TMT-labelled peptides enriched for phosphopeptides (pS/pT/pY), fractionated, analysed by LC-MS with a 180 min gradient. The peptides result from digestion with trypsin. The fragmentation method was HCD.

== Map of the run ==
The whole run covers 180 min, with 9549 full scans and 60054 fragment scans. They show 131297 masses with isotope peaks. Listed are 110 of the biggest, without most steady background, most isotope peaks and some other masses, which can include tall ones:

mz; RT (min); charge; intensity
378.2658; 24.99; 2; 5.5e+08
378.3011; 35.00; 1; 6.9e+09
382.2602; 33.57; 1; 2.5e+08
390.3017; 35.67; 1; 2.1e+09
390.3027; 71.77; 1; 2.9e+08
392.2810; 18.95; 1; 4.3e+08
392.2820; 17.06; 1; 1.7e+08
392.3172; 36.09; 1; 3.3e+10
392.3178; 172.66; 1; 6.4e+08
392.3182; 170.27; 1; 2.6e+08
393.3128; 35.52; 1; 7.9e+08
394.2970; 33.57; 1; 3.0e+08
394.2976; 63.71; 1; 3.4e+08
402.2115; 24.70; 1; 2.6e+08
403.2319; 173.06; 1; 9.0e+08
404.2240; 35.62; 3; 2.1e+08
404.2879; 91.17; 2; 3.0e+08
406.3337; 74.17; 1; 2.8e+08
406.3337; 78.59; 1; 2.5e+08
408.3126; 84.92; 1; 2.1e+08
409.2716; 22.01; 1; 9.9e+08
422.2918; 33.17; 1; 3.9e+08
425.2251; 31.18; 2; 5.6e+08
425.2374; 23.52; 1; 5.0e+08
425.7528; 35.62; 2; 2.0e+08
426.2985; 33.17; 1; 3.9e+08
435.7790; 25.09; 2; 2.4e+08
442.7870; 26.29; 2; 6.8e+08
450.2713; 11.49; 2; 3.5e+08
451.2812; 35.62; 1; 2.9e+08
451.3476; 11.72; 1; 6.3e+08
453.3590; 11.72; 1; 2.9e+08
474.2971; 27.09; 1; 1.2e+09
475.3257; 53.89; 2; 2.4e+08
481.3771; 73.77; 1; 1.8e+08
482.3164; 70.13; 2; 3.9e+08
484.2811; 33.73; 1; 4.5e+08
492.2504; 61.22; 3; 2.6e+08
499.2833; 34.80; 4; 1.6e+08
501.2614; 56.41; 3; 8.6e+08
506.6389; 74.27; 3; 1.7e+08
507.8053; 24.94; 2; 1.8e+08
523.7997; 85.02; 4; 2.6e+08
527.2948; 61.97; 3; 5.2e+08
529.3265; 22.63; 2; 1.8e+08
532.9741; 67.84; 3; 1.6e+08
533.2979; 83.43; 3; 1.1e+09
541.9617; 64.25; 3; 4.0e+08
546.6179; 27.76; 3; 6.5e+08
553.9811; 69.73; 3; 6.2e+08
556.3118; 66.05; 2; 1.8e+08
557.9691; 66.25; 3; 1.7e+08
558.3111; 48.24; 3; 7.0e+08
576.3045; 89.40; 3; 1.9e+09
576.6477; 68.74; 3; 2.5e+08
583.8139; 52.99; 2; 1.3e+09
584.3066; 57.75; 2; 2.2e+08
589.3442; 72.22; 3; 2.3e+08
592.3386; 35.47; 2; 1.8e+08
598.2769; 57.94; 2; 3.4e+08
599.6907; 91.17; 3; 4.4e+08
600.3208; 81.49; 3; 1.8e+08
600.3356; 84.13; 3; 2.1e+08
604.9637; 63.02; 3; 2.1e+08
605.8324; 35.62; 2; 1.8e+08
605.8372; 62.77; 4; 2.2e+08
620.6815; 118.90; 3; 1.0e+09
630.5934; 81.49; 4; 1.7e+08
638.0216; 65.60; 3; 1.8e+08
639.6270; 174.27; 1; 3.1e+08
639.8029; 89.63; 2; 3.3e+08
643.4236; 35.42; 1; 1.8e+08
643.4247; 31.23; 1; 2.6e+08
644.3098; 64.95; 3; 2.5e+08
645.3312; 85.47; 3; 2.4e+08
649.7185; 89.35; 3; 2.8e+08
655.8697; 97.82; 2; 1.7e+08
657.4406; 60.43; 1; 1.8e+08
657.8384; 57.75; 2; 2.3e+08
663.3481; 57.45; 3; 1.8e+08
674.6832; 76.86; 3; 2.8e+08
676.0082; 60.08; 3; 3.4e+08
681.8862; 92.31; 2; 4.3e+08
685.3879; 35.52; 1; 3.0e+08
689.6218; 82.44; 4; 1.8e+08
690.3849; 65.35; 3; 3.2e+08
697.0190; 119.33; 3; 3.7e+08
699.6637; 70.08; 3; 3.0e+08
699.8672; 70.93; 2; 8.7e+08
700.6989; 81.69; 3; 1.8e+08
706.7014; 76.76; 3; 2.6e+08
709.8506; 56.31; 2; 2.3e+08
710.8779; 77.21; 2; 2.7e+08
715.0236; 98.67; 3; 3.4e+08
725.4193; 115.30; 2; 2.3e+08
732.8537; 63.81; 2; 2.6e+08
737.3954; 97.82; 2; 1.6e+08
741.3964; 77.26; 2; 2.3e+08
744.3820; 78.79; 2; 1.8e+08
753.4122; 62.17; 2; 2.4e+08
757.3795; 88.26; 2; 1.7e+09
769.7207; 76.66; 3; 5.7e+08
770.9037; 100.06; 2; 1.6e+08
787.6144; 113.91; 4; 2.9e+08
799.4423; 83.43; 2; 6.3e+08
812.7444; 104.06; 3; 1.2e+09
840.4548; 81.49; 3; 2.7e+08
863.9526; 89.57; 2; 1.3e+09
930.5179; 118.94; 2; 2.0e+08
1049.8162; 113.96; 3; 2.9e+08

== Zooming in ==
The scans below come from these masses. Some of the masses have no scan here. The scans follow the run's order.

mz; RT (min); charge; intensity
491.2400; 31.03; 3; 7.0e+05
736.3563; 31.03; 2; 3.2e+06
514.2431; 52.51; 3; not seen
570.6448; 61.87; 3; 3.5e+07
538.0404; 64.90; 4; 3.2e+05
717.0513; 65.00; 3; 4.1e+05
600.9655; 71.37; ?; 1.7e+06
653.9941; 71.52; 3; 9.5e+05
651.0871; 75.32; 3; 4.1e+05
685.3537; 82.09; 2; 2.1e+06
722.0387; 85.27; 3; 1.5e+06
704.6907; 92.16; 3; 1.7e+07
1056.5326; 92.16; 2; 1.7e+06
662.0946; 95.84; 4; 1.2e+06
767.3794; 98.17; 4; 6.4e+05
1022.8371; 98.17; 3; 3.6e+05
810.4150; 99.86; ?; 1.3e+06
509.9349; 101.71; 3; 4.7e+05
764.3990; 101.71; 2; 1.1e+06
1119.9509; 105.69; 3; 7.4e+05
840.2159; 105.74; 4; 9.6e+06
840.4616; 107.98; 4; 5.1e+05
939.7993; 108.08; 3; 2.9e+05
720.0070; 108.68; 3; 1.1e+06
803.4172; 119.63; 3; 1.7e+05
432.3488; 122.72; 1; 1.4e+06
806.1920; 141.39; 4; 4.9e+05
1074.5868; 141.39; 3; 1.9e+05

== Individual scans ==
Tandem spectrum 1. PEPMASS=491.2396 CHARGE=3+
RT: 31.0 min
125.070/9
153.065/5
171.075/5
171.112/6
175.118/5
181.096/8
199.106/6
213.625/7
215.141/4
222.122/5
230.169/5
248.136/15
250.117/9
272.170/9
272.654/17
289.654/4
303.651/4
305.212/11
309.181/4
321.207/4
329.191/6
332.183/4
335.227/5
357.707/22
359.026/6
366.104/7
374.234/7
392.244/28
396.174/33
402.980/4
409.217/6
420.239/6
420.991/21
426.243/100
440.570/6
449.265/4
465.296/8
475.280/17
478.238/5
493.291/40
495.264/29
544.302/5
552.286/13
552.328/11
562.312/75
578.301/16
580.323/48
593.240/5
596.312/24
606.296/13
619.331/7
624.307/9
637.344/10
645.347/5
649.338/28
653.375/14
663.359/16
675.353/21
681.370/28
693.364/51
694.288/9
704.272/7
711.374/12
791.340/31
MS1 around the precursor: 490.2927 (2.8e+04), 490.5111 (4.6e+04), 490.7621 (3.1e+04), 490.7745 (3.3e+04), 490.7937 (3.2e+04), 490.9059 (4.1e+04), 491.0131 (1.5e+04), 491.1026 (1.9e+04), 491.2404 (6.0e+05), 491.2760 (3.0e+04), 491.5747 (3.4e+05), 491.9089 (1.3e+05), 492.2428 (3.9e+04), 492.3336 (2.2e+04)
Hits:
1) (tmtpro)-STSTPTS(ph)PGPR: 99%
Assigned peaks:
| m/z | ion |
|---|---|
| 171.112 | int. TP-CO |
| 175.118 | y1 |
| 181.096 | int. TP-H2O |
| 199.106 | int. TP |
| 213.625 | y4 2+ |
| 248.136 | y5-H3PO4 2+ |
| 272.170 | y2 |
| 305.212 | cleaved tag |
| 329.191 | y3 |
| 366.104 | int. PTS(ph) |
| 392.244 | b1 |
| 396.174 | y7 2+ |
| 409.217 | y4-NH3 |
| 426.243 | y4 |
| 465.296 | a2 |
| 475.280 | b2-H2O |
| 493.291 | b2 |
| 495.264 | y5-H3PO4 |
| 552.328 | a3 |
| 562.312 | b3-H2O |
| 580.323 | b3 |
| 593.240 | y5 |
| 596.312 | y6-H3PO4 |
| 653.375 | a4 |
| 663.359 | b4-H2O |
| 681.370 | b4 |
| 693.364 | y7-H3PO4 |
| 694.288 | y6 |
| 791.340 | y7 |

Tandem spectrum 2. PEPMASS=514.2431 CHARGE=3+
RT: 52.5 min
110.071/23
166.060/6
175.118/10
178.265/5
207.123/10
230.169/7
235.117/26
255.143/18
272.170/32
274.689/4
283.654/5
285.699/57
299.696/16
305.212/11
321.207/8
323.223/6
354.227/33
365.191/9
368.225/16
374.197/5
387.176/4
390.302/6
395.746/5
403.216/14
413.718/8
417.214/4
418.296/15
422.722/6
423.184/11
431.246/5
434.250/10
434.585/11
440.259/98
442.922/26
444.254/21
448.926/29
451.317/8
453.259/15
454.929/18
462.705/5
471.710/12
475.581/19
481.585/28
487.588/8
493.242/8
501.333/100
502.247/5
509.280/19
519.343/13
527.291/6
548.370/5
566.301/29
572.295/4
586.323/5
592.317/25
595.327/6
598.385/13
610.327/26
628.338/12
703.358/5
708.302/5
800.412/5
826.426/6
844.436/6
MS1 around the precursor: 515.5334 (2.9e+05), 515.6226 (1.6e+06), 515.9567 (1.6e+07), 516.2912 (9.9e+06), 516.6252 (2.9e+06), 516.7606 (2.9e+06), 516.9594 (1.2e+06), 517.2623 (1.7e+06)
Hits:
1) (tmtpro)-IT(ph)PHTS(ph)PAPR: 55%
2) (tmtpro)-IT(ph)PHT(ph)SPAPR: 40%
Assigned peaks under the best match:
| m/z | ion |
|---|---|
| 110.071 | immonium H |
| 175.118 | y1 |
| 207.123 | int. PH-CO |
| 235.117 | int. PH |
| 255.143 | y2-NH3 |
| 272.170 | y2 |
| 305.212 | cleaved tag |
| 368.225 | b4-H3PO4 2+ |
| 374.197 | y7-H3PO4 2+ |
| 390.302 | a1 |
| 417.214 | b4 2+ |
| 418.296 | b1 |
| 422.722 | y8-H3PO4 2+ |
| 423.184 | y7 2+ |
| 440.259 | y4 |
| 462.705 | y8-H2O 2+ |
| 471.710 | y8 2+ |
| 481.585 | p-H3PO4 3+ |
| 501.333 | b2-H3PO4 |
| 502.247 | b6-H3PO4 2+ |
| 509.280 | y5-H3PO4 |
| 598.385 | b3-H3PO4 |
| 610.327 | y6-H3PO4 |
| 708.302 | y6 |
| 844.436 | y8-H3PO4 |

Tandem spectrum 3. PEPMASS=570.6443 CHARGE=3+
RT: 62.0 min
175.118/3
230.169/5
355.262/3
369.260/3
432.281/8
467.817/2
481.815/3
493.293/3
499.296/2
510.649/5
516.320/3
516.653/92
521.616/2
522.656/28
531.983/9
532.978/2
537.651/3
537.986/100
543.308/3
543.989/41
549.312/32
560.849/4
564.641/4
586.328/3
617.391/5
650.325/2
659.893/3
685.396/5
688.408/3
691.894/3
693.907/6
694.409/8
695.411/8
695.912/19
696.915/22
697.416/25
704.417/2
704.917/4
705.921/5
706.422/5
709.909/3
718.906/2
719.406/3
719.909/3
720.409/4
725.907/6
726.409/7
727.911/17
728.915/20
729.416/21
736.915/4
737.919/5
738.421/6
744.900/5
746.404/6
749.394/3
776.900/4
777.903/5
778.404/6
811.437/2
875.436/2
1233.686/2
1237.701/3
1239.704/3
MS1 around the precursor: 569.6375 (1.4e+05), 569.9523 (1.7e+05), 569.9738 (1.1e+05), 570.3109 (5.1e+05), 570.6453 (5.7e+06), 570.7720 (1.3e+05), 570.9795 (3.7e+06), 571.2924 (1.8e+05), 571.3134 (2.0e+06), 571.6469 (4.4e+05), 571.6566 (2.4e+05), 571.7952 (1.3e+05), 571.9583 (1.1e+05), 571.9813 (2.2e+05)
Hits:
1) (tmtpro)-K(tmtpro)GS(ph)VSALM(ox)GR: 85%
2) none of these: 15%
Assigned peaks:
| m/z | ion |
|---|---|
| 175.118 | y1 |
| 369.260 | b1 2+ |
| 432.281 | b3-H3PO4 2+ |
| 481.815 | b4-H3PO4 2+ |
| 499.296 | y5-CH4SO |
| 537.986 | p-H3PO4 3+ |
| 549.312 | p-CH4SO 3+ |
| 560.849 | b6-H3PO4 2+ |
| 564.641 | p-H2O 3+ |
| 586.328 | y6-CH4SO |
| 617.391 | b7-H3PO4 2+ |
| 650.325 | y6 |
| 685.396 | y7-CH4SO |
| 749.394 | y7 |
| 875.436 | y9-H3PO4 |

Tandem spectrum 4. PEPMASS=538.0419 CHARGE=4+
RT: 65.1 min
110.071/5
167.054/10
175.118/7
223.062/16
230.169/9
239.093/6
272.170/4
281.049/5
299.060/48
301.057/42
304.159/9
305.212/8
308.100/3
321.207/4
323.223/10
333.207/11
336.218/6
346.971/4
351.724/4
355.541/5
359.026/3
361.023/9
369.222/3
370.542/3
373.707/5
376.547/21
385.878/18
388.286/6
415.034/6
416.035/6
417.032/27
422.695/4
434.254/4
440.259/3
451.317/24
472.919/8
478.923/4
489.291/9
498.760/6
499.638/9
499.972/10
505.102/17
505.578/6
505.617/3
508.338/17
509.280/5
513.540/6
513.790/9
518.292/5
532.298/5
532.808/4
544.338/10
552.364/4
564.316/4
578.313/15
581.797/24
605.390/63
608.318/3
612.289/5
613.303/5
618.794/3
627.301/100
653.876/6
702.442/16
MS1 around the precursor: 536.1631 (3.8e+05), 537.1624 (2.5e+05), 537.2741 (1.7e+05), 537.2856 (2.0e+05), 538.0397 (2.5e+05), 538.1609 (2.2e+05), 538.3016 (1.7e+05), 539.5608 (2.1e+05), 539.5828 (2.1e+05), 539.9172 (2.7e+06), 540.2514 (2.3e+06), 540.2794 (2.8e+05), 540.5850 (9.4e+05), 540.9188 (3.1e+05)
Hits:
1) (tmtpro)-VGT(ph)PTRPC(cam)PPPPGK(tmtpro): 90%
2) (tmtpro)-VGTPT(ph)RPC(cam)PPPPGK(tmtpro): 5%
Assigned peaks under the best match:
| m/z | ion |
|---|---|
| 305.212 | cleaved tag |
| 351.724 | y4 2+ |
| 440.259 | y6-NH3 2+ |
| 451.317 | y1 |
| 498.760 | b6 2+ |
| 508.338 | y2 |
| 513.540 | p-H3PO4 4+ |
| 513.790 | p-H3PO4 4+ iso1 |
| 544.338 | b3-H3PO4 |
| 578.313 | b8-H3PO4 2+ |
| 605.390 | y3 |
| 612.289 | int. PTRPC(cam) |
| 618.794 | b8-NH3 2+ |
| 627.301 | b8 2+ |
| 702.442 | y4 |

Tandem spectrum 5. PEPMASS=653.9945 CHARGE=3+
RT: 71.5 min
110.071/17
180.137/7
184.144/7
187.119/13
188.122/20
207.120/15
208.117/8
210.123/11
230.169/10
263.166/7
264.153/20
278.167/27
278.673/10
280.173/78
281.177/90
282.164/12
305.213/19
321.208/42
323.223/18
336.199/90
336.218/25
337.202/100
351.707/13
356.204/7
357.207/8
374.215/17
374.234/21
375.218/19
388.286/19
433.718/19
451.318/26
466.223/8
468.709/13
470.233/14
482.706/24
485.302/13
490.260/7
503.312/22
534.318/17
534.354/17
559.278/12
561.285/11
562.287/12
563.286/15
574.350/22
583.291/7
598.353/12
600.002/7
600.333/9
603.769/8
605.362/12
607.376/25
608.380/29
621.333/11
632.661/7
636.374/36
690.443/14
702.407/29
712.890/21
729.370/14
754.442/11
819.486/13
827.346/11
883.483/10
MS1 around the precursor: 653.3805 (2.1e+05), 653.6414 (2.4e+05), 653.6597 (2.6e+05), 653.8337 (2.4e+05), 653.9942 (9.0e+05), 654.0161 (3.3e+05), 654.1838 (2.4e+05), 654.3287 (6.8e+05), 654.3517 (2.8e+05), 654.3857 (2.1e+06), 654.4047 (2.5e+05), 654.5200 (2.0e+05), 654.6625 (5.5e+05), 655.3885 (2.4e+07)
Hits:
1) (tmtpro)-S(ph)PEEHLEGVM(ox)K(tmtpro): 85%
2) none of these: 15%
Assigned peaks:
| m/z | ion |
|---|---|
| 110.071 | immonium H |
| 305.213 | cleaved tag |
| 433.718 | b5-H3PO4 2+ |
| 451.318 | y1 |
| 482.706 | b5 2+ |
| 490.260 | b6-H3PO4 2+ |
| 534.354 | y2-CH4SO |
| 583.291 | b8-H3PO4 2+ |
| 598.353 | y2 |
| 600.333 | b3-H3PO4 |
| 603.769 | b7 2+ |
| 621.333 | p-H3PO4 3+ |
| 632.661 | p-CH4SO 3+ |
| 690.443 | y4-CH4SO |
| 729.370 | b4-H3PO4 |
| 754.442 | y4 |
| 819.486 | y5-CH4SO |
| 827.346 | b4 |
| 883.483 | y5 |

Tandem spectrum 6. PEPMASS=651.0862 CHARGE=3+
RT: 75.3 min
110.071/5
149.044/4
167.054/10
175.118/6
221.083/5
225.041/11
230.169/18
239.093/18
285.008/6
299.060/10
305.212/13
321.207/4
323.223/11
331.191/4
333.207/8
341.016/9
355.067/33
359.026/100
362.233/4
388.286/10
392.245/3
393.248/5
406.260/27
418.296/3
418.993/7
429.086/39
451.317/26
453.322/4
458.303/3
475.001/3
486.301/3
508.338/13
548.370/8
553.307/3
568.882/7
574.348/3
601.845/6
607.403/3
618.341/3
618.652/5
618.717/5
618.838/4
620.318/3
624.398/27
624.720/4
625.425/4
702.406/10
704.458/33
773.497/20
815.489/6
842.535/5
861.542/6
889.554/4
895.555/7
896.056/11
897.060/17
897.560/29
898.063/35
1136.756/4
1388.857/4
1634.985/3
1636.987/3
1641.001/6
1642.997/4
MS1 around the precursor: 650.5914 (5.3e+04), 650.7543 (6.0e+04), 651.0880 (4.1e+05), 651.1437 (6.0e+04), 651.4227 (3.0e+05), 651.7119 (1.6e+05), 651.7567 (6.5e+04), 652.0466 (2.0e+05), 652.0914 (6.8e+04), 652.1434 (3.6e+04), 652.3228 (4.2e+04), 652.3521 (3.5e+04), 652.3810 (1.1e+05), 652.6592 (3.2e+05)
Hits:
1) (tmtpro)-TPAQIK(tmtpro)PVGK(tmtpro): 99%
Assigned peaks:
| m/z | ion |
|---|---|
| 305.212 | cleaved tag |
| 406.260 | b1 |
| 451.317 | y1 |
| 508.338 | y2 |
| 568.882 | y5 2+ |
| 574.348 | b3 |
| 607.403 | y3 |
| 624.398 | b6 2+ |
| 625.425 | y6 2+ |
| 702.406 | b4 |
| 704.458 | y4 |
| 773.497 | y9 2+ |
| 815.489 | b5 |
| 842.535 | int. PAQIK(tmtpro) |
| 1136.756 | y5 |

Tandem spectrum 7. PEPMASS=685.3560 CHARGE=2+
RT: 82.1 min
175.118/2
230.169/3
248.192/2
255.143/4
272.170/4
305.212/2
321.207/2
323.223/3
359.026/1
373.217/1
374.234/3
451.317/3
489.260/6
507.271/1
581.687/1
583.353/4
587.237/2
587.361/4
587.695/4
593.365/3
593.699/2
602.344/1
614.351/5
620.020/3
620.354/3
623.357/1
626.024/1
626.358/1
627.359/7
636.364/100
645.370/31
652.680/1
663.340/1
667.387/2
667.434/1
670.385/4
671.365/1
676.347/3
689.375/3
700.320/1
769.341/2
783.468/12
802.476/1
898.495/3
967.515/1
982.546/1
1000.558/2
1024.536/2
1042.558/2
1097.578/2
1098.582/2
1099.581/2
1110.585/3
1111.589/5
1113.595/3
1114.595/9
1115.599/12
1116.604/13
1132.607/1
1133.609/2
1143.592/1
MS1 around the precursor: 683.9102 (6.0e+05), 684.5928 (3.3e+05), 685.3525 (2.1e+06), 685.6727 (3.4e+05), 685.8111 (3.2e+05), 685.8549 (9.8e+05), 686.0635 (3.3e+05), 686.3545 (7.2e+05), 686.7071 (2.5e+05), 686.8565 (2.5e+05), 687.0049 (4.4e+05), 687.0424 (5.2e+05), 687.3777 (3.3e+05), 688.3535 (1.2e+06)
Hits:
1) (tmtpro)-S(ph)DISPLTPR: 99%
Assigned peaks:
| m/z | ion |
|---|---|
| 175.118 | y1 |
| 255.143 | y2-NH3 |
| 272.170 | y2 |
| 305.212 | cleaved tag |
| 373.217 | y3 |
| 489.260 | b2-H3PO4 |
| 583.353 | y5 |
| 587.237 | b2 |
| 602.344 | b3-H3PO4 |
| 636.364 | p-H3PO4 2+ |
| 670.385 | y6 |
| 676.347 | p-H2O 2+ |
| 689.375 | b4-H3PO4 |
| 700.320 | b3 |
| 769.341 | b4-H2O |
| 783.468 | y7 |
| 898.495 | y8 |
| 1000.558 | b7-H3PO4 |

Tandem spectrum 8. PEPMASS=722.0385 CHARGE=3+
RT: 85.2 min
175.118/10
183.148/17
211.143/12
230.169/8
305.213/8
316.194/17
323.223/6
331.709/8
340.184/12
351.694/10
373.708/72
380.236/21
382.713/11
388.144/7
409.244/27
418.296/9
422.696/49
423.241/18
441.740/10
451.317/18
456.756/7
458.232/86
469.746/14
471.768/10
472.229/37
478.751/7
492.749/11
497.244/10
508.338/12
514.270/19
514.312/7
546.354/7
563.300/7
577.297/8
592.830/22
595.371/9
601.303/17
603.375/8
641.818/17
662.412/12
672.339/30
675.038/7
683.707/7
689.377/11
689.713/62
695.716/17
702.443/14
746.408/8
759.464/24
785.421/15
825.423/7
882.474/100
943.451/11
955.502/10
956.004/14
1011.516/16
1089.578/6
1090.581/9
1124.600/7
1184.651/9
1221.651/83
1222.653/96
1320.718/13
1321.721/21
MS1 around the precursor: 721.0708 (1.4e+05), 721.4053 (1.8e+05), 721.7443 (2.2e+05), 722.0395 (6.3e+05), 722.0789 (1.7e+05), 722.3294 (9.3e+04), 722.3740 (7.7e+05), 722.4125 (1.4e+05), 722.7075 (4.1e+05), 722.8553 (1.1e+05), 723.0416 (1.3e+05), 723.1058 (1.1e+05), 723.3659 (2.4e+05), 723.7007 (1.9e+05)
Hits:
1) (tmtpro)-RTS(ph)DVPLEPLASPNQR: 80%
2) (tmtpro)-RT(ph)SDVPLEPLASPNQR: 20%
Assigned peaks under the best match:
| m/z | ion |
|---|---|
| 175.118 | y1 |
| 183.148 | int. PL-CO |
| 211.143 | int. PL |
| 305.213 | cleaved tag |
| 316.194 | b3-H3PO4 2+ |
| 340.184 | int. PLE |
| 373.708 | b4-H3PO4 2+ |
| 422.696 | b4 2+ |
| 423.241 | b5-H3PO4 2+ |
| 441.740 | y8 2+ |
| 471.768 | b6-H3PO4 2+ |
| 472.229 | b5 2+ |
| 497.244 | y4-NH3 |
| 514.270 | y4 |
| 577.297 | b7 2+ |
| 592.830 | b8-H3PO4 2+ |
| 601.303 | y5 |
| 641.818 | b8 2+ |
| 672.339 | y6 |
| 689.377 | p-H3PO4 3+ |
| 746.408 | b4-H3PO4 |
| 785.421 | y7 |
| 882.474 | y8 |
| 943.451 | b5 |
| 1011.516 | y9 |
| 1124.600 | y10 |
| 1184.651 | b8-H3PO4 |
| 1221.651 | y11 |
| 1222.653 | y11 iso1 |
| 1320.718 | y12 |

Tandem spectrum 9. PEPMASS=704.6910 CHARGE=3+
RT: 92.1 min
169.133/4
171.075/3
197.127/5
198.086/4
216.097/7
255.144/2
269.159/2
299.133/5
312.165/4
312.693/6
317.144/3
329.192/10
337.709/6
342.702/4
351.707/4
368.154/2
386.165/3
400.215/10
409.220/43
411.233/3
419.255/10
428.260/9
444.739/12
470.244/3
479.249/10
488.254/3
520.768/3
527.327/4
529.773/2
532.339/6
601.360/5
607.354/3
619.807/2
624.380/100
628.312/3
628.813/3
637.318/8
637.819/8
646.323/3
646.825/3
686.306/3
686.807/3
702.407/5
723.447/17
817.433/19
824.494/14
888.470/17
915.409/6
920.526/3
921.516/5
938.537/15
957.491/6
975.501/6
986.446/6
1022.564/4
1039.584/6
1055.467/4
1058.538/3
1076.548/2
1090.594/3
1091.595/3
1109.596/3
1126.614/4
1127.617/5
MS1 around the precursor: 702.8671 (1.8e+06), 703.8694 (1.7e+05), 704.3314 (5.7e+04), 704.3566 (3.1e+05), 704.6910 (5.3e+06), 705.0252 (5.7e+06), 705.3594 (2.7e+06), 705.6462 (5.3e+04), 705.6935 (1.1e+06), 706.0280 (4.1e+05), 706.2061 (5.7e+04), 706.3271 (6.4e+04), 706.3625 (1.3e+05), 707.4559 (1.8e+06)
Hits:
1) (tmtpro)-NLS(ph)TDASTNTVPVVGPR: 85%
2) (tmtpro)-NLST(ph)DASTNTVPVVGPR: 10%
Assigned peaks under the best match:
| m/z | ion |
|---|---|
| 169.133 | int. VP-CO |
| 197.127 | int. VP |
| 198.086 | int. TN-H2O |
| 216.097 | int. TN |
| 255.144 | y2-NH3 |
| 299.133 | int. TNT-H2O |
| 312.165 | y3-NH3 |
| 312.693 | y6 2+ |
| 317.144 | int. TNT |
| 329.192 | y3 |
| 411.233 | y4-NH3 |
| 419.255 | b1 |
| 428.260 | y4 |
| 527.327 | y5 |
| 532.339 | b2 |
| 601.360 | b3-H3PO4 |
| 607.354 | y6-NH3 |
| 624.380 | y6 |
| 702.407 | b4-H3PO4 |
| 723.447 | y7 |
| 817.433 | b5-H3PO4 |
| 824.494 | y8 |
| 888.470 | b6-H3PO4 |
| 915.409 | b5 |
| 920.526 | y9-H2O |
| 921.516 | y9-NH3 |
| 938.537 | y9 |
| 975.501 | b7-H3PO4 |
| 986.446 | b6 |
| 1022.564 | y10-NH3 |
| 1039.584 | y10 |
| 1055.467 | b7-H2O |
| 1076.548 | b8-H3PO4 |
| 1109.596 | y11-NH3 |
| 1126.614 | y11 |
| 1127.617 | y11 iso1 |

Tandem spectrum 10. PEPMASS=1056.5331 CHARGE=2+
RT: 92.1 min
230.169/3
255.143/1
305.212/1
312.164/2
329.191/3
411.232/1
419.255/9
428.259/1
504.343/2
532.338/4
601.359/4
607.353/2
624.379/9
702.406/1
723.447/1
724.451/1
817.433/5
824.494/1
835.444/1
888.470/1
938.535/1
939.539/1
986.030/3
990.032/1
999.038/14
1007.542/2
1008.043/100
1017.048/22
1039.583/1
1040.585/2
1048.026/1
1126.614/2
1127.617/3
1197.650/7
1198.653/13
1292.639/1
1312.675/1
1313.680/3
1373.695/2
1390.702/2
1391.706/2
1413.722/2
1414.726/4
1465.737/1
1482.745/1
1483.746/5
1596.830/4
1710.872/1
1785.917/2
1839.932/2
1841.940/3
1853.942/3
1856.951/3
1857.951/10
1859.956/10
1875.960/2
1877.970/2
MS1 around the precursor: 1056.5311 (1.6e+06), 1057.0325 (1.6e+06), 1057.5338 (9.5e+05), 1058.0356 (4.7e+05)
Same neutral mass as scan 9, in a different charge state and at about the same time. The peaks in common include scan 9's y3, y4, y6, y7, y8, y9, y10 and y11.
Hits:
1) (tmtpro)-NLS(ph)TDASTNTVPVVGPR: 98%
Assigned peaks:
| m/z | ion |
|---|---|
| 255.143 | y2-NH3 |
| 305.212 | cleaved tag |
| 312.164 | y3-NH3 |
| 329.191 | y3 |
| 411.232 | y4-NH3 |
| 419.255 | b1 |
| 428.259 | y4 |
| 504.343 | a2 |
| 532.338 | b2 |
| 601.359 | b3-H3PO4 |
| 607.353 | y6-NH3 |
| 624.379 | y6 |
| 702.406 | b4-H3PO4 |
| 723.447 | y7 |
| 817.433 | b5-H3PO4 |
| 824.494 | y8 |
| 888.470 | b6-H3PO4 |
| 938.535 | y9 |
| 1007.542 | p-H3PO4 2+ |
| 1039.583 | y10 |
| 1126.614 | y11 |
| 1197.650 | y12 |
| 1312.675 | y13 |
| 1390.702 | b11-H3PO4 |
| 1391.706 | b11-H3PO4 iso1 |
| 1413.722 | y14 |
| 1482.745 | y15-H3PO4 |

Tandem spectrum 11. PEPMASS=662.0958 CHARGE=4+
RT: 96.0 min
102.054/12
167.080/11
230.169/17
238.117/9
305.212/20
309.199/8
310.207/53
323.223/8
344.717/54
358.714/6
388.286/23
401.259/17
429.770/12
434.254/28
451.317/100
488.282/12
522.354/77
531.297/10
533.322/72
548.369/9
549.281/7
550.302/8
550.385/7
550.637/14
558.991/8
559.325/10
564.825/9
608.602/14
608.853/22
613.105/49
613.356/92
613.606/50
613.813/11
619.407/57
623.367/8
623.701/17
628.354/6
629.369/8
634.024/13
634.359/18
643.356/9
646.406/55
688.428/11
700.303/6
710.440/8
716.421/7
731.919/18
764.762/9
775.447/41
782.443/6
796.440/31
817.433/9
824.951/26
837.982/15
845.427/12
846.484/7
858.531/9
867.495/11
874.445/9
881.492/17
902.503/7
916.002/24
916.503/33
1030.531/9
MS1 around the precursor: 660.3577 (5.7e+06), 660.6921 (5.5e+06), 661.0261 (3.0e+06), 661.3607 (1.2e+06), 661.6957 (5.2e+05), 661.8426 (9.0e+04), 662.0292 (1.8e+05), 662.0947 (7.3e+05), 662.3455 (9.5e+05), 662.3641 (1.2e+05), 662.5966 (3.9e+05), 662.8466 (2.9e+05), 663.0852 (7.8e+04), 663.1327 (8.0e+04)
Hits:
1) (tmtpro)-EVIEAS(ph)DK(tmtpro)EGLS(ph)PAK(tmtpro): 95%
Assigned peaks:
| m/z | ion |
|---|---|
| 102.054 | immonium E |
| 305.212 | cleaved tag |
| 310.207 | y3 2+ |
| 344.717 | y4-H3PO4 2+ |
| 401.259 | y5-H3PO4 2+ |
| 429.770 | y6-H3PO4 2+ |
| 434.254 | b1 |
| 451.317 | y1 |
| 522.354 | y2 |
| 533.322 | b2 |
| 619.407 | y3 |
| 646.406 | b3 |
| 688.428 | y4-H3PO4 |
| 710.440 | y8-H3PO4 2+ |
| 731.919 | b8-H3PO4 2+ |
| 775.447 | b4 |
| 796.440 | b9-H3PO4 2+ |
| 824.951 | b10-H3PO4 2+ |
| 845.427 | b9 2+ |
| 846.484 | b5 |
| 858.531 | y6-H3PO4 |
| 1030.531 | b7-H3PO4 |

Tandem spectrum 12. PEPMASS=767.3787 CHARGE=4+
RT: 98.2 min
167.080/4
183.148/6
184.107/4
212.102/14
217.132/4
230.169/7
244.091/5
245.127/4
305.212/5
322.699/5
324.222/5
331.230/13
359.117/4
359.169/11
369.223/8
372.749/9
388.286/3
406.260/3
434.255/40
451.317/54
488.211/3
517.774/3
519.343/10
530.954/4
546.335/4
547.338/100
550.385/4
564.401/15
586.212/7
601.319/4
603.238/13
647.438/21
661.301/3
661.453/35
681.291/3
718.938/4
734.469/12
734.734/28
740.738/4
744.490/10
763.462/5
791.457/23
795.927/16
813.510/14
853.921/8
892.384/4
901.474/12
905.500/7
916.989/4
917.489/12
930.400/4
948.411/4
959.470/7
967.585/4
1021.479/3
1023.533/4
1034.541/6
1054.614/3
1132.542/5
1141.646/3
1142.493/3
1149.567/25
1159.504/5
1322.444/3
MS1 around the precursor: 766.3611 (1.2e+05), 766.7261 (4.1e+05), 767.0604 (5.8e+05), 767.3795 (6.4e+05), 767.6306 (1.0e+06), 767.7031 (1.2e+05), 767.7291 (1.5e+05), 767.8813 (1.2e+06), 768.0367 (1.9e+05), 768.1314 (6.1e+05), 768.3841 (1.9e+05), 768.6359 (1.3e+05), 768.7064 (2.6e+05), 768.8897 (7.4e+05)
Hits:
1) (tmtpro)-EIPFNEDPNPNTHSSGPST(ph)PLK(tmtpro): 90%
Assigned peaks:
| m/z | ion |
|---|---|
| 184.107 | int. PN-CO |
| 212.102 | int. PN |
| 217.132 | int. PF-CO |
| 244.091 | int. NE |
| 245.127 | int. PF |
| 305.212 | cleaved tag |
| 331.230 | y3 2+ |
| 359.117 | int. NED |
| 359.169 | int. PFN |
| 372.749 | y4-H3PO4 2+ |
| 406.260 | a1 |
| 434.255 | b1 |
| 451.317 | y1 |
| 488.211 | int. PFNE |
| 519.343 | a2 |
| 547.338 | b2 |
| 564.401 | y2 |
| 603.238 | int. PFNED |
| 661.301 | int. PNPNTH |
| 661.453 | y3 |
| 744.490 | y4-H3PO4 |
| 763.462 | a4 |
| 791.457 | b4 |
| 853.921 | y13 2+ |
| 905.500 | b5 |
| 959.470 | y15 2+ |
| 1034.541 | b6 |
| 1132.542 | b7-NH3 |
| 1149.567 | b7 |

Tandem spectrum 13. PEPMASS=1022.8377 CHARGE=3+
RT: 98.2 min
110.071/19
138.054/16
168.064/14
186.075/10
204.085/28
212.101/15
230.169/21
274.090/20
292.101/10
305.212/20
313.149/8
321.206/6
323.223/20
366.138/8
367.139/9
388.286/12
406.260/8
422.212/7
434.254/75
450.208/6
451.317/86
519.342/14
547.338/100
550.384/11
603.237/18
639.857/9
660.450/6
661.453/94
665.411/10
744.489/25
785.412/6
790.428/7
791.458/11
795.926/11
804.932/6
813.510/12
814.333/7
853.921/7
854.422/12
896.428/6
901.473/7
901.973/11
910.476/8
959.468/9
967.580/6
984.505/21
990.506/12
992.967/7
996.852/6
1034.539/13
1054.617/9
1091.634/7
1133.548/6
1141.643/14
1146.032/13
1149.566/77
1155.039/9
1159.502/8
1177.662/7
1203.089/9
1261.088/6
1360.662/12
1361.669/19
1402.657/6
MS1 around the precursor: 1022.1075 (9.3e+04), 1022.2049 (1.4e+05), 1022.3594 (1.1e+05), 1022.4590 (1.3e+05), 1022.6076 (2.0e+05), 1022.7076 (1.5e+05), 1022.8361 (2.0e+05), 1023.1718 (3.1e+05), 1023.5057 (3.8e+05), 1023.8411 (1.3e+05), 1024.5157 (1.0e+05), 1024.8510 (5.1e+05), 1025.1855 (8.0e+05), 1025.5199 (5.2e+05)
Same neutral mass as scan 12, in a different charge state and at about the same time. A modification may sit on another residue here, which would move the fragments between the two sites. The peaks in common include that scan's b2, b4, b6, b7, y1, y3, y13 2+ and y15 2+.
Hits:
1) (tmtpro)-EIPFNEDPNPNT(ph)HSSGPSTPLK(tmtpro): 55%
2) (tmtpro)-EIPFNEDPNPNTHSSGPST(ph)PLK(tmtpro): 25%
3) none of these: 20%
Assigned peaks under the best match:
| m/z | ion |
|---|---|
| 110.071 | immonium H |
| 212.101 | int. PN |
| 305.212 | cleaved tag |
| 406.260 | a1 |
| 434.254 | b1 |
| 451.317 | y1 |
| 519.342 | a2 |
| 547.338 | b2 |
| 603.237 | int. PFNED |
| 661.453 | y3 |
| 744.489 | y4-H2O |
| 791.458 | b4 |
| 804.932 | y13-H3PO4 2+ |
| 853.921 | y13 2+ |
| 854.422 | y13 2+ iso1 |
| 896.428 | b13-H3PO4 2+ |
| 910.476 | y15-H3PO4 2+ |
| 959.468 | y15 2+ |
| 1034.539 | b6 |
| 1149.566 | b7 |
| 1177.662 | y9 |
| 1360.662 | b9 |
| 1361.669 | b9 iso1 |

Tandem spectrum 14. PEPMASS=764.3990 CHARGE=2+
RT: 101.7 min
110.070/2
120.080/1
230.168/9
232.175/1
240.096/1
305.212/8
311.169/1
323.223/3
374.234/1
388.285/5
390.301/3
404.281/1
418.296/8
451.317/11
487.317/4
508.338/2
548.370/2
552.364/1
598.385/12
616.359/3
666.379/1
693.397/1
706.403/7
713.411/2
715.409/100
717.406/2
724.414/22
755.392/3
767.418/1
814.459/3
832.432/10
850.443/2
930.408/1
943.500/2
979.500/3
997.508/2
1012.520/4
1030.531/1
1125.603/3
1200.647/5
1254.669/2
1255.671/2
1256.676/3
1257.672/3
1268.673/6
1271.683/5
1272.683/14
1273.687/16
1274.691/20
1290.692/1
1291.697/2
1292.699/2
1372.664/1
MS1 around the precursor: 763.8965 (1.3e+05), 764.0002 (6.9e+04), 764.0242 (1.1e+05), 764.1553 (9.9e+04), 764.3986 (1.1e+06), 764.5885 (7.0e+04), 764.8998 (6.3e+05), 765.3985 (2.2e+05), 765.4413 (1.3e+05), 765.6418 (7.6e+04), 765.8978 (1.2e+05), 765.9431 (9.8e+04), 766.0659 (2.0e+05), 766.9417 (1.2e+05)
Hits:
1) (tmtpro)-LS(ph)ETDFK(tmtpro): 99%
Assigned peaks:
| m/z | ion |
|---|---|
| 120.080 | immonium F |
| 305.212 | cleaved tag |
| 390.301 | a1 |
| 418.296 | b1 |
| 451.317 | y1 |
| 487.317 | b2-H3PO4 |
| 598.385 | y2 |
| 616.359 | b3-H3PO4 |
| 713.411 | y3 |
| 715.409 | p-H3PO4 2+ |
| 717.406 | b4-H3PO4 |
| 755.392 | p-H2O 2+ |
| 814.459 | y4 |
| 832.432 | b5-H3PO4 |
| 930.408 | b5 |
| 943.500 | y5 |
| 979.500 | b6-H3PO4 |
| 1012.520 | y6-H3PO4 |

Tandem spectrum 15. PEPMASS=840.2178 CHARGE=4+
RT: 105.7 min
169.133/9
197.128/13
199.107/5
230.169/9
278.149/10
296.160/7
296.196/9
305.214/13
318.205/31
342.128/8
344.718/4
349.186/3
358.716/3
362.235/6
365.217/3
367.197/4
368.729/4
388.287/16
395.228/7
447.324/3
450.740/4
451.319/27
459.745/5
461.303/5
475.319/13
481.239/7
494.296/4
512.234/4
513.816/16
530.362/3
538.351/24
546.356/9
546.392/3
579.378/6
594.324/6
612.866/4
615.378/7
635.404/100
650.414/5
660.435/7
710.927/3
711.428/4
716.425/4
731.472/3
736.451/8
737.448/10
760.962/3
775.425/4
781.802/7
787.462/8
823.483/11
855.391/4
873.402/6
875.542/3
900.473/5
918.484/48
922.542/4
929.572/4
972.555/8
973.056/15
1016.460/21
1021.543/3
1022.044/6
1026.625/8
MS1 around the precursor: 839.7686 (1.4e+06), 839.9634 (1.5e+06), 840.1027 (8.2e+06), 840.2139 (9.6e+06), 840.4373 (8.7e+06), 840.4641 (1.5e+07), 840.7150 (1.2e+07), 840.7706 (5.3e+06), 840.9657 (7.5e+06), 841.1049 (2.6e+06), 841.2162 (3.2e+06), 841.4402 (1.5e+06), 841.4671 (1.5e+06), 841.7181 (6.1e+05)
Hits:
1) (tmtpro)-GIAS(ph)TSDPPTANIK(tmtpro)PTPVVSTPSK(tmtpro): 80%
2) (tmtpro)-GIAST(ph)SDPPTANIK(tmtpro)PTPVVSTPSK(tmtpro): 10%
3) (tmtpro)-GIASTS(ph)DPPTANIK(tmtpro)PTPVVSTPSK(tmtpro): 5%
Assigned peaks under the best match:
| m/z | ion |
|---|---|
| 169.133 | int. PV-CO |
| 197.128 | int. PV |
| 199.107 | int. PT |
| 278.149 | int. PPT-H2O |
| 296.160 | int. PPT |
| 296.196 | int. PVV |
| 305.214 | cleaved tag |
| 318.205 | y3 2+ |
| 362.235 | b1 |
| 367.197 | int. PPTA |
| 368.729 | y4 2+ |
| 395.228 | int. PTPV |
| 447.324 | a2 |
| 451.319 | y1 |
| 475.319 | b2 |
| 481.239 | int. PPTAN |
| 494.296 | int. PTPVV |
| 530.362 | int. K(tmtpro)P |
| 538.351 | y2 |
| 546.356 | b3 |
| 546.392 | int. IK(tmtpro) |
| 594.324 | int. PPTANI |
| 615.378 | b4-H3PO4 |
| 635.404 | y3 |
| 660.435 | int. NIK(tmtpro) |
| 716.425 | b5-H3PO4 |
| 731.472 | int. ANIK(tmtpro) |
| 736.451 | y4 |
| 823.483 | y5 |
| 918.484 | b7-H3PO4 |
| 922.542 | y6 |
| 929.572 | int. PTANIK(tmtpro) |
| 972.555 | b14-H3PO4 2+ |
| 973.056 | b14-H3PO4 2+ iso1 |
| 1016.460 | b7 |
| 1021.543 | b14 2+ |
| 1022.044 | b14 2+ iso1 |

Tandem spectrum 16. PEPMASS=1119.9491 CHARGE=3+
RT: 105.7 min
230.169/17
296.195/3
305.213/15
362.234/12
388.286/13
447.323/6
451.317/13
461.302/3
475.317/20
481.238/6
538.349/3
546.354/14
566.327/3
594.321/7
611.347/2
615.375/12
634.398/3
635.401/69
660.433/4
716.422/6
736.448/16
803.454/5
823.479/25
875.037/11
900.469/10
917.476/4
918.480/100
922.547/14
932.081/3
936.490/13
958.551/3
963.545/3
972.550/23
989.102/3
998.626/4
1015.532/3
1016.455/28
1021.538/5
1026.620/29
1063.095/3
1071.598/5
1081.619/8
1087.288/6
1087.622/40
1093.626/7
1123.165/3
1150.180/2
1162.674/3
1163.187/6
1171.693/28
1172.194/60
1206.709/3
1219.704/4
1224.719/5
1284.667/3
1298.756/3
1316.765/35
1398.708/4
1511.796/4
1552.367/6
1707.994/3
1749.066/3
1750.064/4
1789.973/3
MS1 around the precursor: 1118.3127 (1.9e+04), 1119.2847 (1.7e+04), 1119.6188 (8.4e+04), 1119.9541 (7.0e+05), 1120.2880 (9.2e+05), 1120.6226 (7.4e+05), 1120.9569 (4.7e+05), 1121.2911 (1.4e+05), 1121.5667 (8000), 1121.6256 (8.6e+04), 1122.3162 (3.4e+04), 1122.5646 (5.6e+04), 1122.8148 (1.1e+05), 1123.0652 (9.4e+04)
Hits:
1) (tmtpro)-GIAS(ph)TSDPPTANIK(tmtpro)PTPVVSTPSK(tmtpro): 60%
2) (tmtpro)-GIASTS(ph)DPPTANIK(tmtpro)PTPVVSTPSK(tmtpro): 25%
3) (tmtpro)-GIAST(ph)SDPPTANIK(tmtpro)PTPVVSTPSK(tmtpro): 15%
Assigned peaks under the best match:
| m/z | ion |
|---|---|
| 296.195 | int. PVV |
| 305.213 | cleaved tag |
| 362.234 | b1 |
| 447.323 | a2 |
| 451.317 | y1 |
| 475.317 | b2 |
| 481.238 | int. PPTAN |
| 538.349 | y2 |
| 546.354 | b3 |
| 594.321 | int. PPTANI |
| 615.375 | b4-H3PO4 |
| 635.401 | y3 |
| 660.433 | int. NIK(tmtpro) |
| 716.422 | b5-H3PO4 |
| 736.448 | y4 |
| 803.454 | b6-H3PO4 |
| 823.479 | y5 |
| 875.037 | y11 2+ |
| 918.480 | b7-H3PO4 |
| 922.547 | y6 |
| 972.550 | b14-H3PO4 2+ |
| 1015.532 | b8-H3PO4 |
| 1016.455 | b7 |
| 1021.538 | b14 2+ |
| 1071.598 | b16-H3PO4 2+ |
| 1087.288 | p-H3PO4 3+ |
| 1123.165 | y16 2+ |
| 1163.187 | y17-NH3 2+ |
| 1171.693 | y17 2+ |
| 1172.194 | y17 2+ iso1 |
| 1219.704 | y9 |
| 1284.667 | b11-H3PO4 |
| 1298.756 | y10-H2O |
| 1316.765 | y10 |
| 1398.708 | b12-H3PO4 |
| 1511.796 | b13-H3PO4 |
| 1749.066 | y11 |
| 1750.064 | y11 iso1 |

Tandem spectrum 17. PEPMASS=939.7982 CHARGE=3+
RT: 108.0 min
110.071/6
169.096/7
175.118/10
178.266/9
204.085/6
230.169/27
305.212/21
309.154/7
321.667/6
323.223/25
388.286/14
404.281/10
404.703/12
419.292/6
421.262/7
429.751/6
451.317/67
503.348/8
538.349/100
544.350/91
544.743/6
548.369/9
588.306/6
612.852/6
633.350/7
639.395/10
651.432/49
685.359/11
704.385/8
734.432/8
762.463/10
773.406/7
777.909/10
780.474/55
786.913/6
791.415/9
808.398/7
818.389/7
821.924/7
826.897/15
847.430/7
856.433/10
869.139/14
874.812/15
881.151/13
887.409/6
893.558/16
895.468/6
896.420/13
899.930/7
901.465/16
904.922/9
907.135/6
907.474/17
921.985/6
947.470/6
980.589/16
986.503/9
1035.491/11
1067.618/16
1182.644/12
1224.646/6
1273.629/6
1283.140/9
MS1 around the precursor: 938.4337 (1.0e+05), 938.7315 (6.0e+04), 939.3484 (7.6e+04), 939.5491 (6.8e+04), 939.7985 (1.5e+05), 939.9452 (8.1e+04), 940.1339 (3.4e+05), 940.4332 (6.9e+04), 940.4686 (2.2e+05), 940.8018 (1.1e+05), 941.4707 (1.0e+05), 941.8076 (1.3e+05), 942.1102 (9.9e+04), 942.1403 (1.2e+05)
Hits:
1) (tmtpro)-RT(ph)PS(ph)LSSLNSQDSSIEISK(tmtpro): 40%
2) (tmtpro)-RT(ph)PSLS(ph)SLNSQDSSIEISK(tmtpro): 25%
3) (tmtpro)-RT(ph)PSLSS(ph)LNSQDSSIEISK(tmtpro): 20%
4) (tmtpro)-RT(ph)PSLSSLNS(ph)QDSSIEISK(tmtpro): 15%
Assigned peaks under the best match:
| m/z | ion |
|---|---|
| 305.212 | cleaved tag |
| 321.667 | b2 2+ |
| 404.703 | b4-H3PO4 2+ |
| 451.317 | y1 |
| 538.349 | y2 |
| 544.350 | b2-H3PO4 |
| 544.743 | b6-H2O 2+ |
| 651.432 | y3 |
| 762.463 | y4-H2O |
| 780.474 | y4 |
| 808.398 | b4-H3PO4 |
| 826.897 | b12-H3PO4 2+ |
| 893.558 | y5 |
| 907.135 | p-H3PO4 3+ |
| 907.474 | p-H3PO4 3+ iso1 |
| 980.589 | y6 |
| 1067.618 | y7 |
| 1182.644 | y8 |

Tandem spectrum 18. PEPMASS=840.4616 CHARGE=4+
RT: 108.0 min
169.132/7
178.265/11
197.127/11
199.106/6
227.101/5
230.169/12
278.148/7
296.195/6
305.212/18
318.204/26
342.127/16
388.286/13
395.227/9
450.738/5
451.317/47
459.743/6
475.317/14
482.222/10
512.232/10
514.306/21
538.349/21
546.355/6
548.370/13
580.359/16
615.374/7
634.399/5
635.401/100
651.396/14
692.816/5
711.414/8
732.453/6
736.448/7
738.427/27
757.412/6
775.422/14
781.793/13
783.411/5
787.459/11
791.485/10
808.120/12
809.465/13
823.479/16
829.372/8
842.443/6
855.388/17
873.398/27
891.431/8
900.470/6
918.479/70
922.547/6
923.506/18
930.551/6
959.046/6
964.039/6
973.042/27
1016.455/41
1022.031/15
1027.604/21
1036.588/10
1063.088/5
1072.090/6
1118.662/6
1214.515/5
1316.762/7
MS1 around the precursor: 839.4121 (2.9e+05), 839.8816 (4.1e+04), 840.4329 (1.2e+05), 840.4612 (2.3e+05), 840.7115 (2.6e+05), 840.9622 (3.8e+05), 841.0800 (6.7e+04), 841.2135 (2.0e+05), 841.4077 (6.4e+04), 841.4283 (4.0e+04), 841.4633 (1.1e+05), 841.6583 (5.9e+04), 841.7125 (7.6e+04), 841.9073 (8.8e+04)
Hits:
1) (tmtpro)-GIAST(ph)SDPPTAN(deam)IK(tmtpro)PTPVVSTPSK(tmtpro): 90%
Assigned peaks:
| m/z | ion |
|---|---|
| 169.132 | int. PV-CO |
| 197.127 | int. PV |
| 199.106 | int. PT |
| 296.195 | int. PVV |
| 305.212 | cleaved tag |
| 318.204 | y3 2+ |
| 395.227 | int. PTPV |
| 451.317 | y1 |
| 475.317 | b2 |
| 482.222 | int. PPTAN(deam) |
| 538.349 | y2 |
| 546.355 | b3 |
| 615.374 | b4-H2O |
| 635.401 | y3 |
| 732.453 | int. AN(deam)IK(tmtpro) |
| 736.448 | y4 |
| 781.793 | y17 3+ |
| 823.479 | y5 |
| 918.479 | b7-H3PO4 |
| 922.547 | y6 |
| 930.551 | int. PTAN(deam)IK(tmtpro) |
| 973.042 | b14-H3PO4 2+ |
| 1016.455 | b7 |
| 1022.031 | b14 2+ |
| 1072.090 | b16-H3PO4 2+ |
| 1118.662 | y8 |
| 1316.762 | y10 |

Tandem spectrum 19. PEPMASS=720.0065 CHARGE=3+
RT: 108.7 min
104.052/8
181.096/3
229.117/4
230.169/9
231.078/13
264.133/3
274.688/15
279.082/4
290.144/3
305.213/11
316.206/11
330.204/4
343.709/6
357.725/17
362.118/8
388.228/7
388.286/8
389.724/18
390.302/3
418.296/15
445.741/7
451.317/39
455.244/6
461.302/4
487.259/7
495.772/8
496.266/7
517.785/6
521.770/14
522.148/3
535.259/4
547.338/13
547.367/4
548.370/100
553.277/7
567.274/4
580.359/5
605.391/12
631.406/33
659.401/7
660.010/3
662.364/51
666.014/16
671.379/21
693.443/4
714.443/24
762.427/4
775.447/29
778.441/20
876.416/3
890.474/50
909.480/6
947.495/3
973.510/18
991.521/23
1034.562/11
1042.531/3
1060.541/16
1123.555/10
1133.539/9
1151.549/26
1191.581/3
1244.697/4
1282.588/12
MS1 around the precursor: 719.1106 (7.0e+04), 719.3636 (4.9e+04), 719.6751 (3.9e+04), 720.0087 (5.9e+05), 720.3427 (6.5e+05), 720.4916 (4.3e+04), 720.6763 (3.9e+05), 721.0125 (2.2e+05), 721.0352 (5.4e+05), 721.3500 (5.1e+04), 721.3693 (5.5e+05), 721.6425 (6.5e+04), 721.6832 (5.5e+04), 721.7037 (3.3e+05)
Hits:
1) (tmtpro)-LEDLDTC(cam)MM(ox)T(ph)PK(tmtpro): 99%
Assigned peaks:
| m/z | ion |
|---|---|
| 104.052 | immonium M |
| 229.117 | int. DL |
| 274.688 | y2 2+ |
| 279.082 | int. MM(ox) |
| 305.213 | cleaved tag |
| 316.206 | y3-H3PO4 2+ |
| 389.724 | y4-H3PO4 2+ |
| 390.302 | a1 |
| 418.296 | b1 |
| 451.317 | y1 |
| 455.244 | y5-H3PO4 2+ |
| 535.259 | y6-H3PO4 2+ |
| 547.338 | b2 |
| 548.370 | y2 |
| 631.406 | y3-H3PO4 |
| 662.364 | b3 |
| 775.447 | b4 |
| 778.441 | y4-H3PO4 |
| 876.416 | y4 |
| 890.474 | b5 |
| 909.480 | y5-H3PO4 |
| 973.510 | b6-H2O |
| 991.521 | b6 |
| 1123.555 | a7 |
| 1133.539 | b7-H2O |
| 1151.549 | b7 |
| 1282.588 | b8 |

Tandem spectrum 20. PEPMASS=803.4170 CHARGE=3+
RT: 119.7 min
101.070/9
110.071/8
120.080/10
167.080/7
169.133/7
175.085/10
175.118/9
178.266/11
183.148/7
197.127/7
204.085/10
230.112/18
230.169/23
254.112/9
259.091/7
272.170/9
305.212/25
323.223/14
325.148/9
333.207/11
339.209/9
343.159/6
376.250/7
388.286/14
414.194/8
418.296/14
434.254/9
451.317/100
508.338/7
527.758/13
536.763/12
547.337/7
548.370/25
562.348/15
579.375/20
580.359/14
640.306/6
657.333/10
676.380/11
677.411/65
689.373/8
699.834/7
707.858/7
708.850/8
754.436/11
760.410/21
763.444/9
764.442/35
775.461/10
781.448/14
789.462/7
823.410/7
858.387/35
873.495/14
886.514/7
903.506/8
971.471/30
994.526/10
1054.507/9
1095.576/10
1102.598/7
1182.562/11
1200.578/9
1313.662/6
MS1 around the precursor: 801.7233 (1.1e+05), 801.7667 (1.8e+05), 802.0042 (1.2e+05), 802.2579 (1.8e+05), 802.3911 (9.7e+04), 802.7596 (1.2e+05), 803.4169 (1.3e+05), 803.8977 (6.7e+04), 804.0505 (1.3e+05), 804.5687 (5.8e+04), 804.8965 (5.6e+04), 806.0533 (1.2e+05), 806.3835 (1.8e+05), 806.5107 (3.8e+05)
Hits:
1) (tmtpro)-LSS(ph)DAITQITTESPEK(tmtpro): 65%
2) (tmtpro)-LS(ph)SDAITQITTESPEK(tmtpro): 35%
Assigned peaks under the best match:
| m/z | ion |
|---|---|
| 101.070 | immonium Q |
| 230.112 | int. TQ |
| 305.212 | cleaved tag |
| 339.209 | y3 2+ |
| 418.296 | b1 |
| 451.317 | y1 |
| 562.348 | y2-H2O |
| 580.359 | y2 |
| 677.411 | y3 |
| 689.373 | b4-H3PO4 |
| 760.410 | b5-H3PO4 |
| 764.442 | y4 |
| 858.387 | b5 |
| 873.495 | b6-H3PO4 |
| 971.471 | b6 |
| 994.526 | y6 |
| 1054.507 | b7-H2O |
| 1095.576 | y7 |
| 1102.598 | b8-H3PO4 |
| 1182.562 | b8-H2O |
| 1200.578 | b8 |
| 1313.662 | b9 |

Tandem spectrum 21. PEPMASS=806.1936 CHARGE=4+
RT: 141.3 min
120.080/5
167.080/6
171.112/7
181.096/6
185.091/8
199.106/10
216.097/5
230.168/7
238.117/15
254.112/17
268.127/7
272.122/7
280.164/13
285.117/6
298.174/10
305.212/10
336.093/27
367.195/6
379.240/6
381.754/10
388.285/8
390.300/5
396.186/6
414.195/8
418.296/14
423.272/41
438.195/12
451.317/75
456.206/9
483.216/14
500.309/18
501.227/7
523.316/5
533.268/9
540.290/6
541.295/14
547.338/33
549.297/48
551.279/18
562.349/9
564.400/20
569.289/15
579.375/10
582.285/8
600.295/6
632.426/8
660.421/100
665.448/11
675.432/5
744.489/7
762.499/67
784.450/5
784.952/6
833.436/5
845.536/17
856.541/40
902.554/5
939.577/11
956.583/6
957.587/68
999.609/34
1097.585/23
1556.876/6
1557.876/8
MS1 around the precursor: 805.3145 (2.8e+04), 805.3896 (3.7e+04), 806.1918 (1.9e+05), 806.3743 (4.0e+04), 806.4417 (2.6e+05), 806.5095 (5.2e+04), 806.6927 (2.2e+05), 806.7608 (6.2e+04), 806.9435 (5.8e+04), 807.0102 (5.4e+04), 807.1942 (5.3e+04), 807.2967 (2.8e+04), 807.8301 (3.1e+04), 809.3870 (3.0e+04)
Hits:
1) (tmtpro)-IEIPVTPTSQSVPSSPSIPGT(ph)PTLK(tmtpro): 99%
Assigned peaks:
| m/z | ion |
|---|---|
| 167.080 | int. PS-H2O |
| 171.112 | int. TP-CO |
| 181.096 | int. TP-H2O |
| 185.091 | int. PS |
| 199.106 | int. TP |
| 216.097 | int. SQ |
| 254.112 | int. PSS-H2O |
| 272.122 | int. PSS |
| 280.164 | int. PVT-H2O |
| 298.174 | int. PVT |
| 305.212 | cleaved tag |
| 336.093 | int. PGT(ph) |
| 381.754 | y4 2+ |
| 390.300 | a1 |
| 414.195 | int. PTSQ |
| 418.296 | b1 |
| 423.272 | y5-H3PO4 2+ |
| 451.317 | y1 |
| 456.206 | int. PSSPS |
| 500.309 | y7-H3PO4 2+ |
| 501.227 | int. PTSQS |
| 540.290 | y7-H2O 2+ |
| 547.338 | b2 |
| 549.297 | y7 2+ |
| 564.400 | y2 |
| 569.289 | int. PSSPSI |
| 600.295 | int. PTSQSV |
| 632.426 | a3 |
| 660.421 | b3 |
| 665.448 | y3 |
| 744.489 | y4-H2O |
| 762.499 | y4 |
| 784.450 | y13-H3PO4 2+ |
| 784.952 | y13-H3PO4 2+ iso1 |
| 833.436 | y13 2+ |
| 845.536 | y5-H3PO4 |
| 856.541 | b5 |
| 902.554 | y6-H3PO4 |
| 939.577 | b6-H2O |
| 957.587 | b6 |
| 999.609 | y7-H3PO4 |
| 1097.585 | y7 |
| 1556.876 | b12 |
| 1557.876 | b12 iso1 |

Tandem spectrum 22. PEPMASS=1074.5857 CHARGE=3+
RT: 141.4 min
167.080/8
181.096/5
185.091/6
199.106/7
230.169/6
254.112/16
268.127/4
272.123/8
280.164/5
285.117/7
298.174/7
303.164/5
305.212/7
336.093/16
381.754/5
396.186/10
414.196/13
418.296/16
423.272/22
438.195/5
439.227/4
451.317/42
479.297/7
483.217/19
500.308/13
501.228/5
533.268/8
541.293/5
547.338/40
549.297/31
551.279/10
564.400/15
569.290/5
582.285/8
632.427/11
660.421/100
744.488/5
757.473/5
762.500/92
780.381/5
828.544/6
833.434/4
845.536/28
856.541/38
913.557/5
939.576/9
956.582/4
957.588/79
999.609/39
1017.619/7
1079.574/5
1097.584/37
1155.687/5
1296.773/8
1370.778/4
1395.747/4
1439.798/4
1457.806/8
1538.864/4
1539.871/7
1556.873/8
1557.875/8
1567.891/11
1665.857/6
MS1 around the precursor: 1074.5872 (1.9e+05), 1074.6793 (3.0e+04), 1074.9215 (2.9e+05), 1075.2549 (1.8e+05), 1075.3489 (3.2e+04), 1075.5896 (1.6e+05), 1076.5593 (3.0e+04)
The same neutral mass as scan 21, at another charge and at about the same time. Recurring here: scan 21's b12, y1, y2, y4, y4 2+, y7, y7 2+ and y13 2+.
Hits:
1) (tmtpro)-IEIPVTPTSQSVPSSPSIPGT(ph)PTLK(tmtpro): 99%
Assigned peaks:
| m/z | ion |
|---|---|
| 167.080 | int. PS-H2O |
| 181.096 | int. TP-H2O |
| 185.091 | int. PS |
| 199.106 | int. TP |
| 254.112 | int. PSS-H2O |
| 272.123 | int. PSS |
| 280.164 | int. PVT-H2O |
| 298.174 | int. PVT |
| 305.212 | cleaved tag |
| 336.093 | int. PGT(ph) |
| 381.754 | y4 2+ |
| 414.196 | int. PTSQ |
| 418.296 | b1 |
| 423.272 | y5-H3PO4 2+ |
| 451.317 | y1 |
| 500.308 | y7-H3PO4 2+ |
| 501.228 | int. PTSQS |
| 547.338 | b2 |
| 549.297 | y7 2+ |
| 564.400 | y2 |
| 569.290 | int. PSSPSI |
| 632.427 | a3 |
| 660.421 | b3 |
| 744.488 | y4-H2O |
| 757.473 | b4 |
| 762.500 | y4 |
| 828.544 | a5 |
| 833.434 | y13 2+ |
| 845.536 | y5-H3PO4 |
| 856.541 | b5 |
| 939.576 | b6-H2O |
| 957.588 | b6 |
| 999.609 | y7-H3PO4 |
| 1079.574 | y7-H2O |
| 1097.584 | y7 |
| 1155.687 | b8 |
| 1296.773 | y10-H3PO4 |
| 1370.778 | b10 |
| 1439.798 | b11-H2O |
| 1457.806 | b11 |
| 1538.864 | b12-H2O |
| 1539.871 | b12-H2O iso1 |
| 1556.873 | b12 |
| 1557.875 | b12 iso1 |
| 1567.891 | y13-H3PO4 |
| 1665.857 | y13 |

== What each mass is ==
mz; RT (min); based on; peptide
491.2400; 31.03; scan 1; (tmtpro)-STSTPTS(ph)PGPR
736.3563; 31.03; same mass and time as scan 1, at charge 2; (tmtpro)-STSTPTS(ph)PGPR
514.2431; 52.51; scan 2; (tmtpro)-IT(ph)PHTS(ph)PAPR (site uncertain)
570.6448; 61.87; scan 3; (tmtpro)-K(tmtpro)GS(ph)VSALM(ox)GR
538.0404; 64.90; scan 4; (tmtpro)-VGT(ph)PTRPC(cam)PPPPGK(tmtpro) (site uncertain)
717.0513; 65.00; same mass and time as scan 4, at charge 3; (tmtpro)-VGT(ph)PTRPC(cam)PPPPGK(tmtpro) (site uncertain)
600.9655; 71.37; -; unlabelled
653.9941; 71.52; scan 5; (tmtpro)-S(ph)PEEHLEGVM(ox)K(tmtpro)
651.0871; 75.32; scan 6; (tmtpro)-TPAQIK(tmtpro)PVGK(tmtpro)
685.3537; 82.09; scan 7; (tmtpro)-S(ph)DISPLTPR
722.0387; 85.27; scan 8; (tmtpro)-RTS(ph)DVPLEPLASPNQR (site uncertain)
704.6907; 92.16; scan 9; (tmtpro)-NLS(ph)TDASTNTVPVVGPR (site uncertain)
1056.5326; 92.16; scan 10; (tmtpro)-NLS(ph)TDASTNTVPVVGPR
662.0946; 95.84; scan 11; (tmtpro)-EVIEAS(ph)DK(tmtpro)EGLS(ph)PAK(tmtpro)
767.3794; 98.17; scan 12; (tmtpro)-EIPFNEDPNPNTHSSGPST(ph)PLK(tmtpro)
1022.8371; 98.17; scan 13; (tmtpro)-EIPFNEDPNPNT(ph)HSSGPSTPLK(tmtpro) (uncertain)
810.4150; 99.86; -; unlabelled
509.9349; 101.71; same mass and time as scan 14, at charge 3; (tmtpro)-LS(ph)ETDFK(tmtpro)
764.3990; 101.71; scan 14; (tmtpro)-LS(ph)ETDFK(tmtpro)
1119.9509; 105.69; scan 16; (tmtpro)-GIAS(ph)TSDPPTANIK(tmtpro)PTPVVSTPSK(tmtpro) (site uncertain)
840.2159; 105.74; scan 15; (tmtpro)-GIAS(ph)TSDPPTANIK(tmtpro)PTPVVSTPSK(tmtpro) (site uncertain)
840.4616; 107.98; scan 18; (tmtpro)-GIAST(ph)SDPPTAN(deam)IK(tmtpro)PTPVVSTPSK(tmtpro)
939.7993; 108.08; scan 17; (tmtpro)-RT(ph)PS(ph)LSSLNSQDSSIEISK(tmtpro) (site uncertain)
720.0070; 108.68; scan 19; (tmtpro)-LEDLDTC(cam)MM(ox)T(ph)PK(tmtpro)
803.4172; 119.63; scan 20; (tmtpro)-LSS(ph)DAITQITTESPEK(tmtpro) (site uncertain)
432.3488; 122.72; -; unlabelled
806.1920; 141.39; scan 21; (tmtpro)-IEIPVTPTSQSVPSSPSIPGT(ph)PTLK(tmtpro)
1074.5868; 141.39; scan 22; (tmtpro)-IEIPVTPTSQSVPSSPSIPGT(ph)PTLK(tmtpro)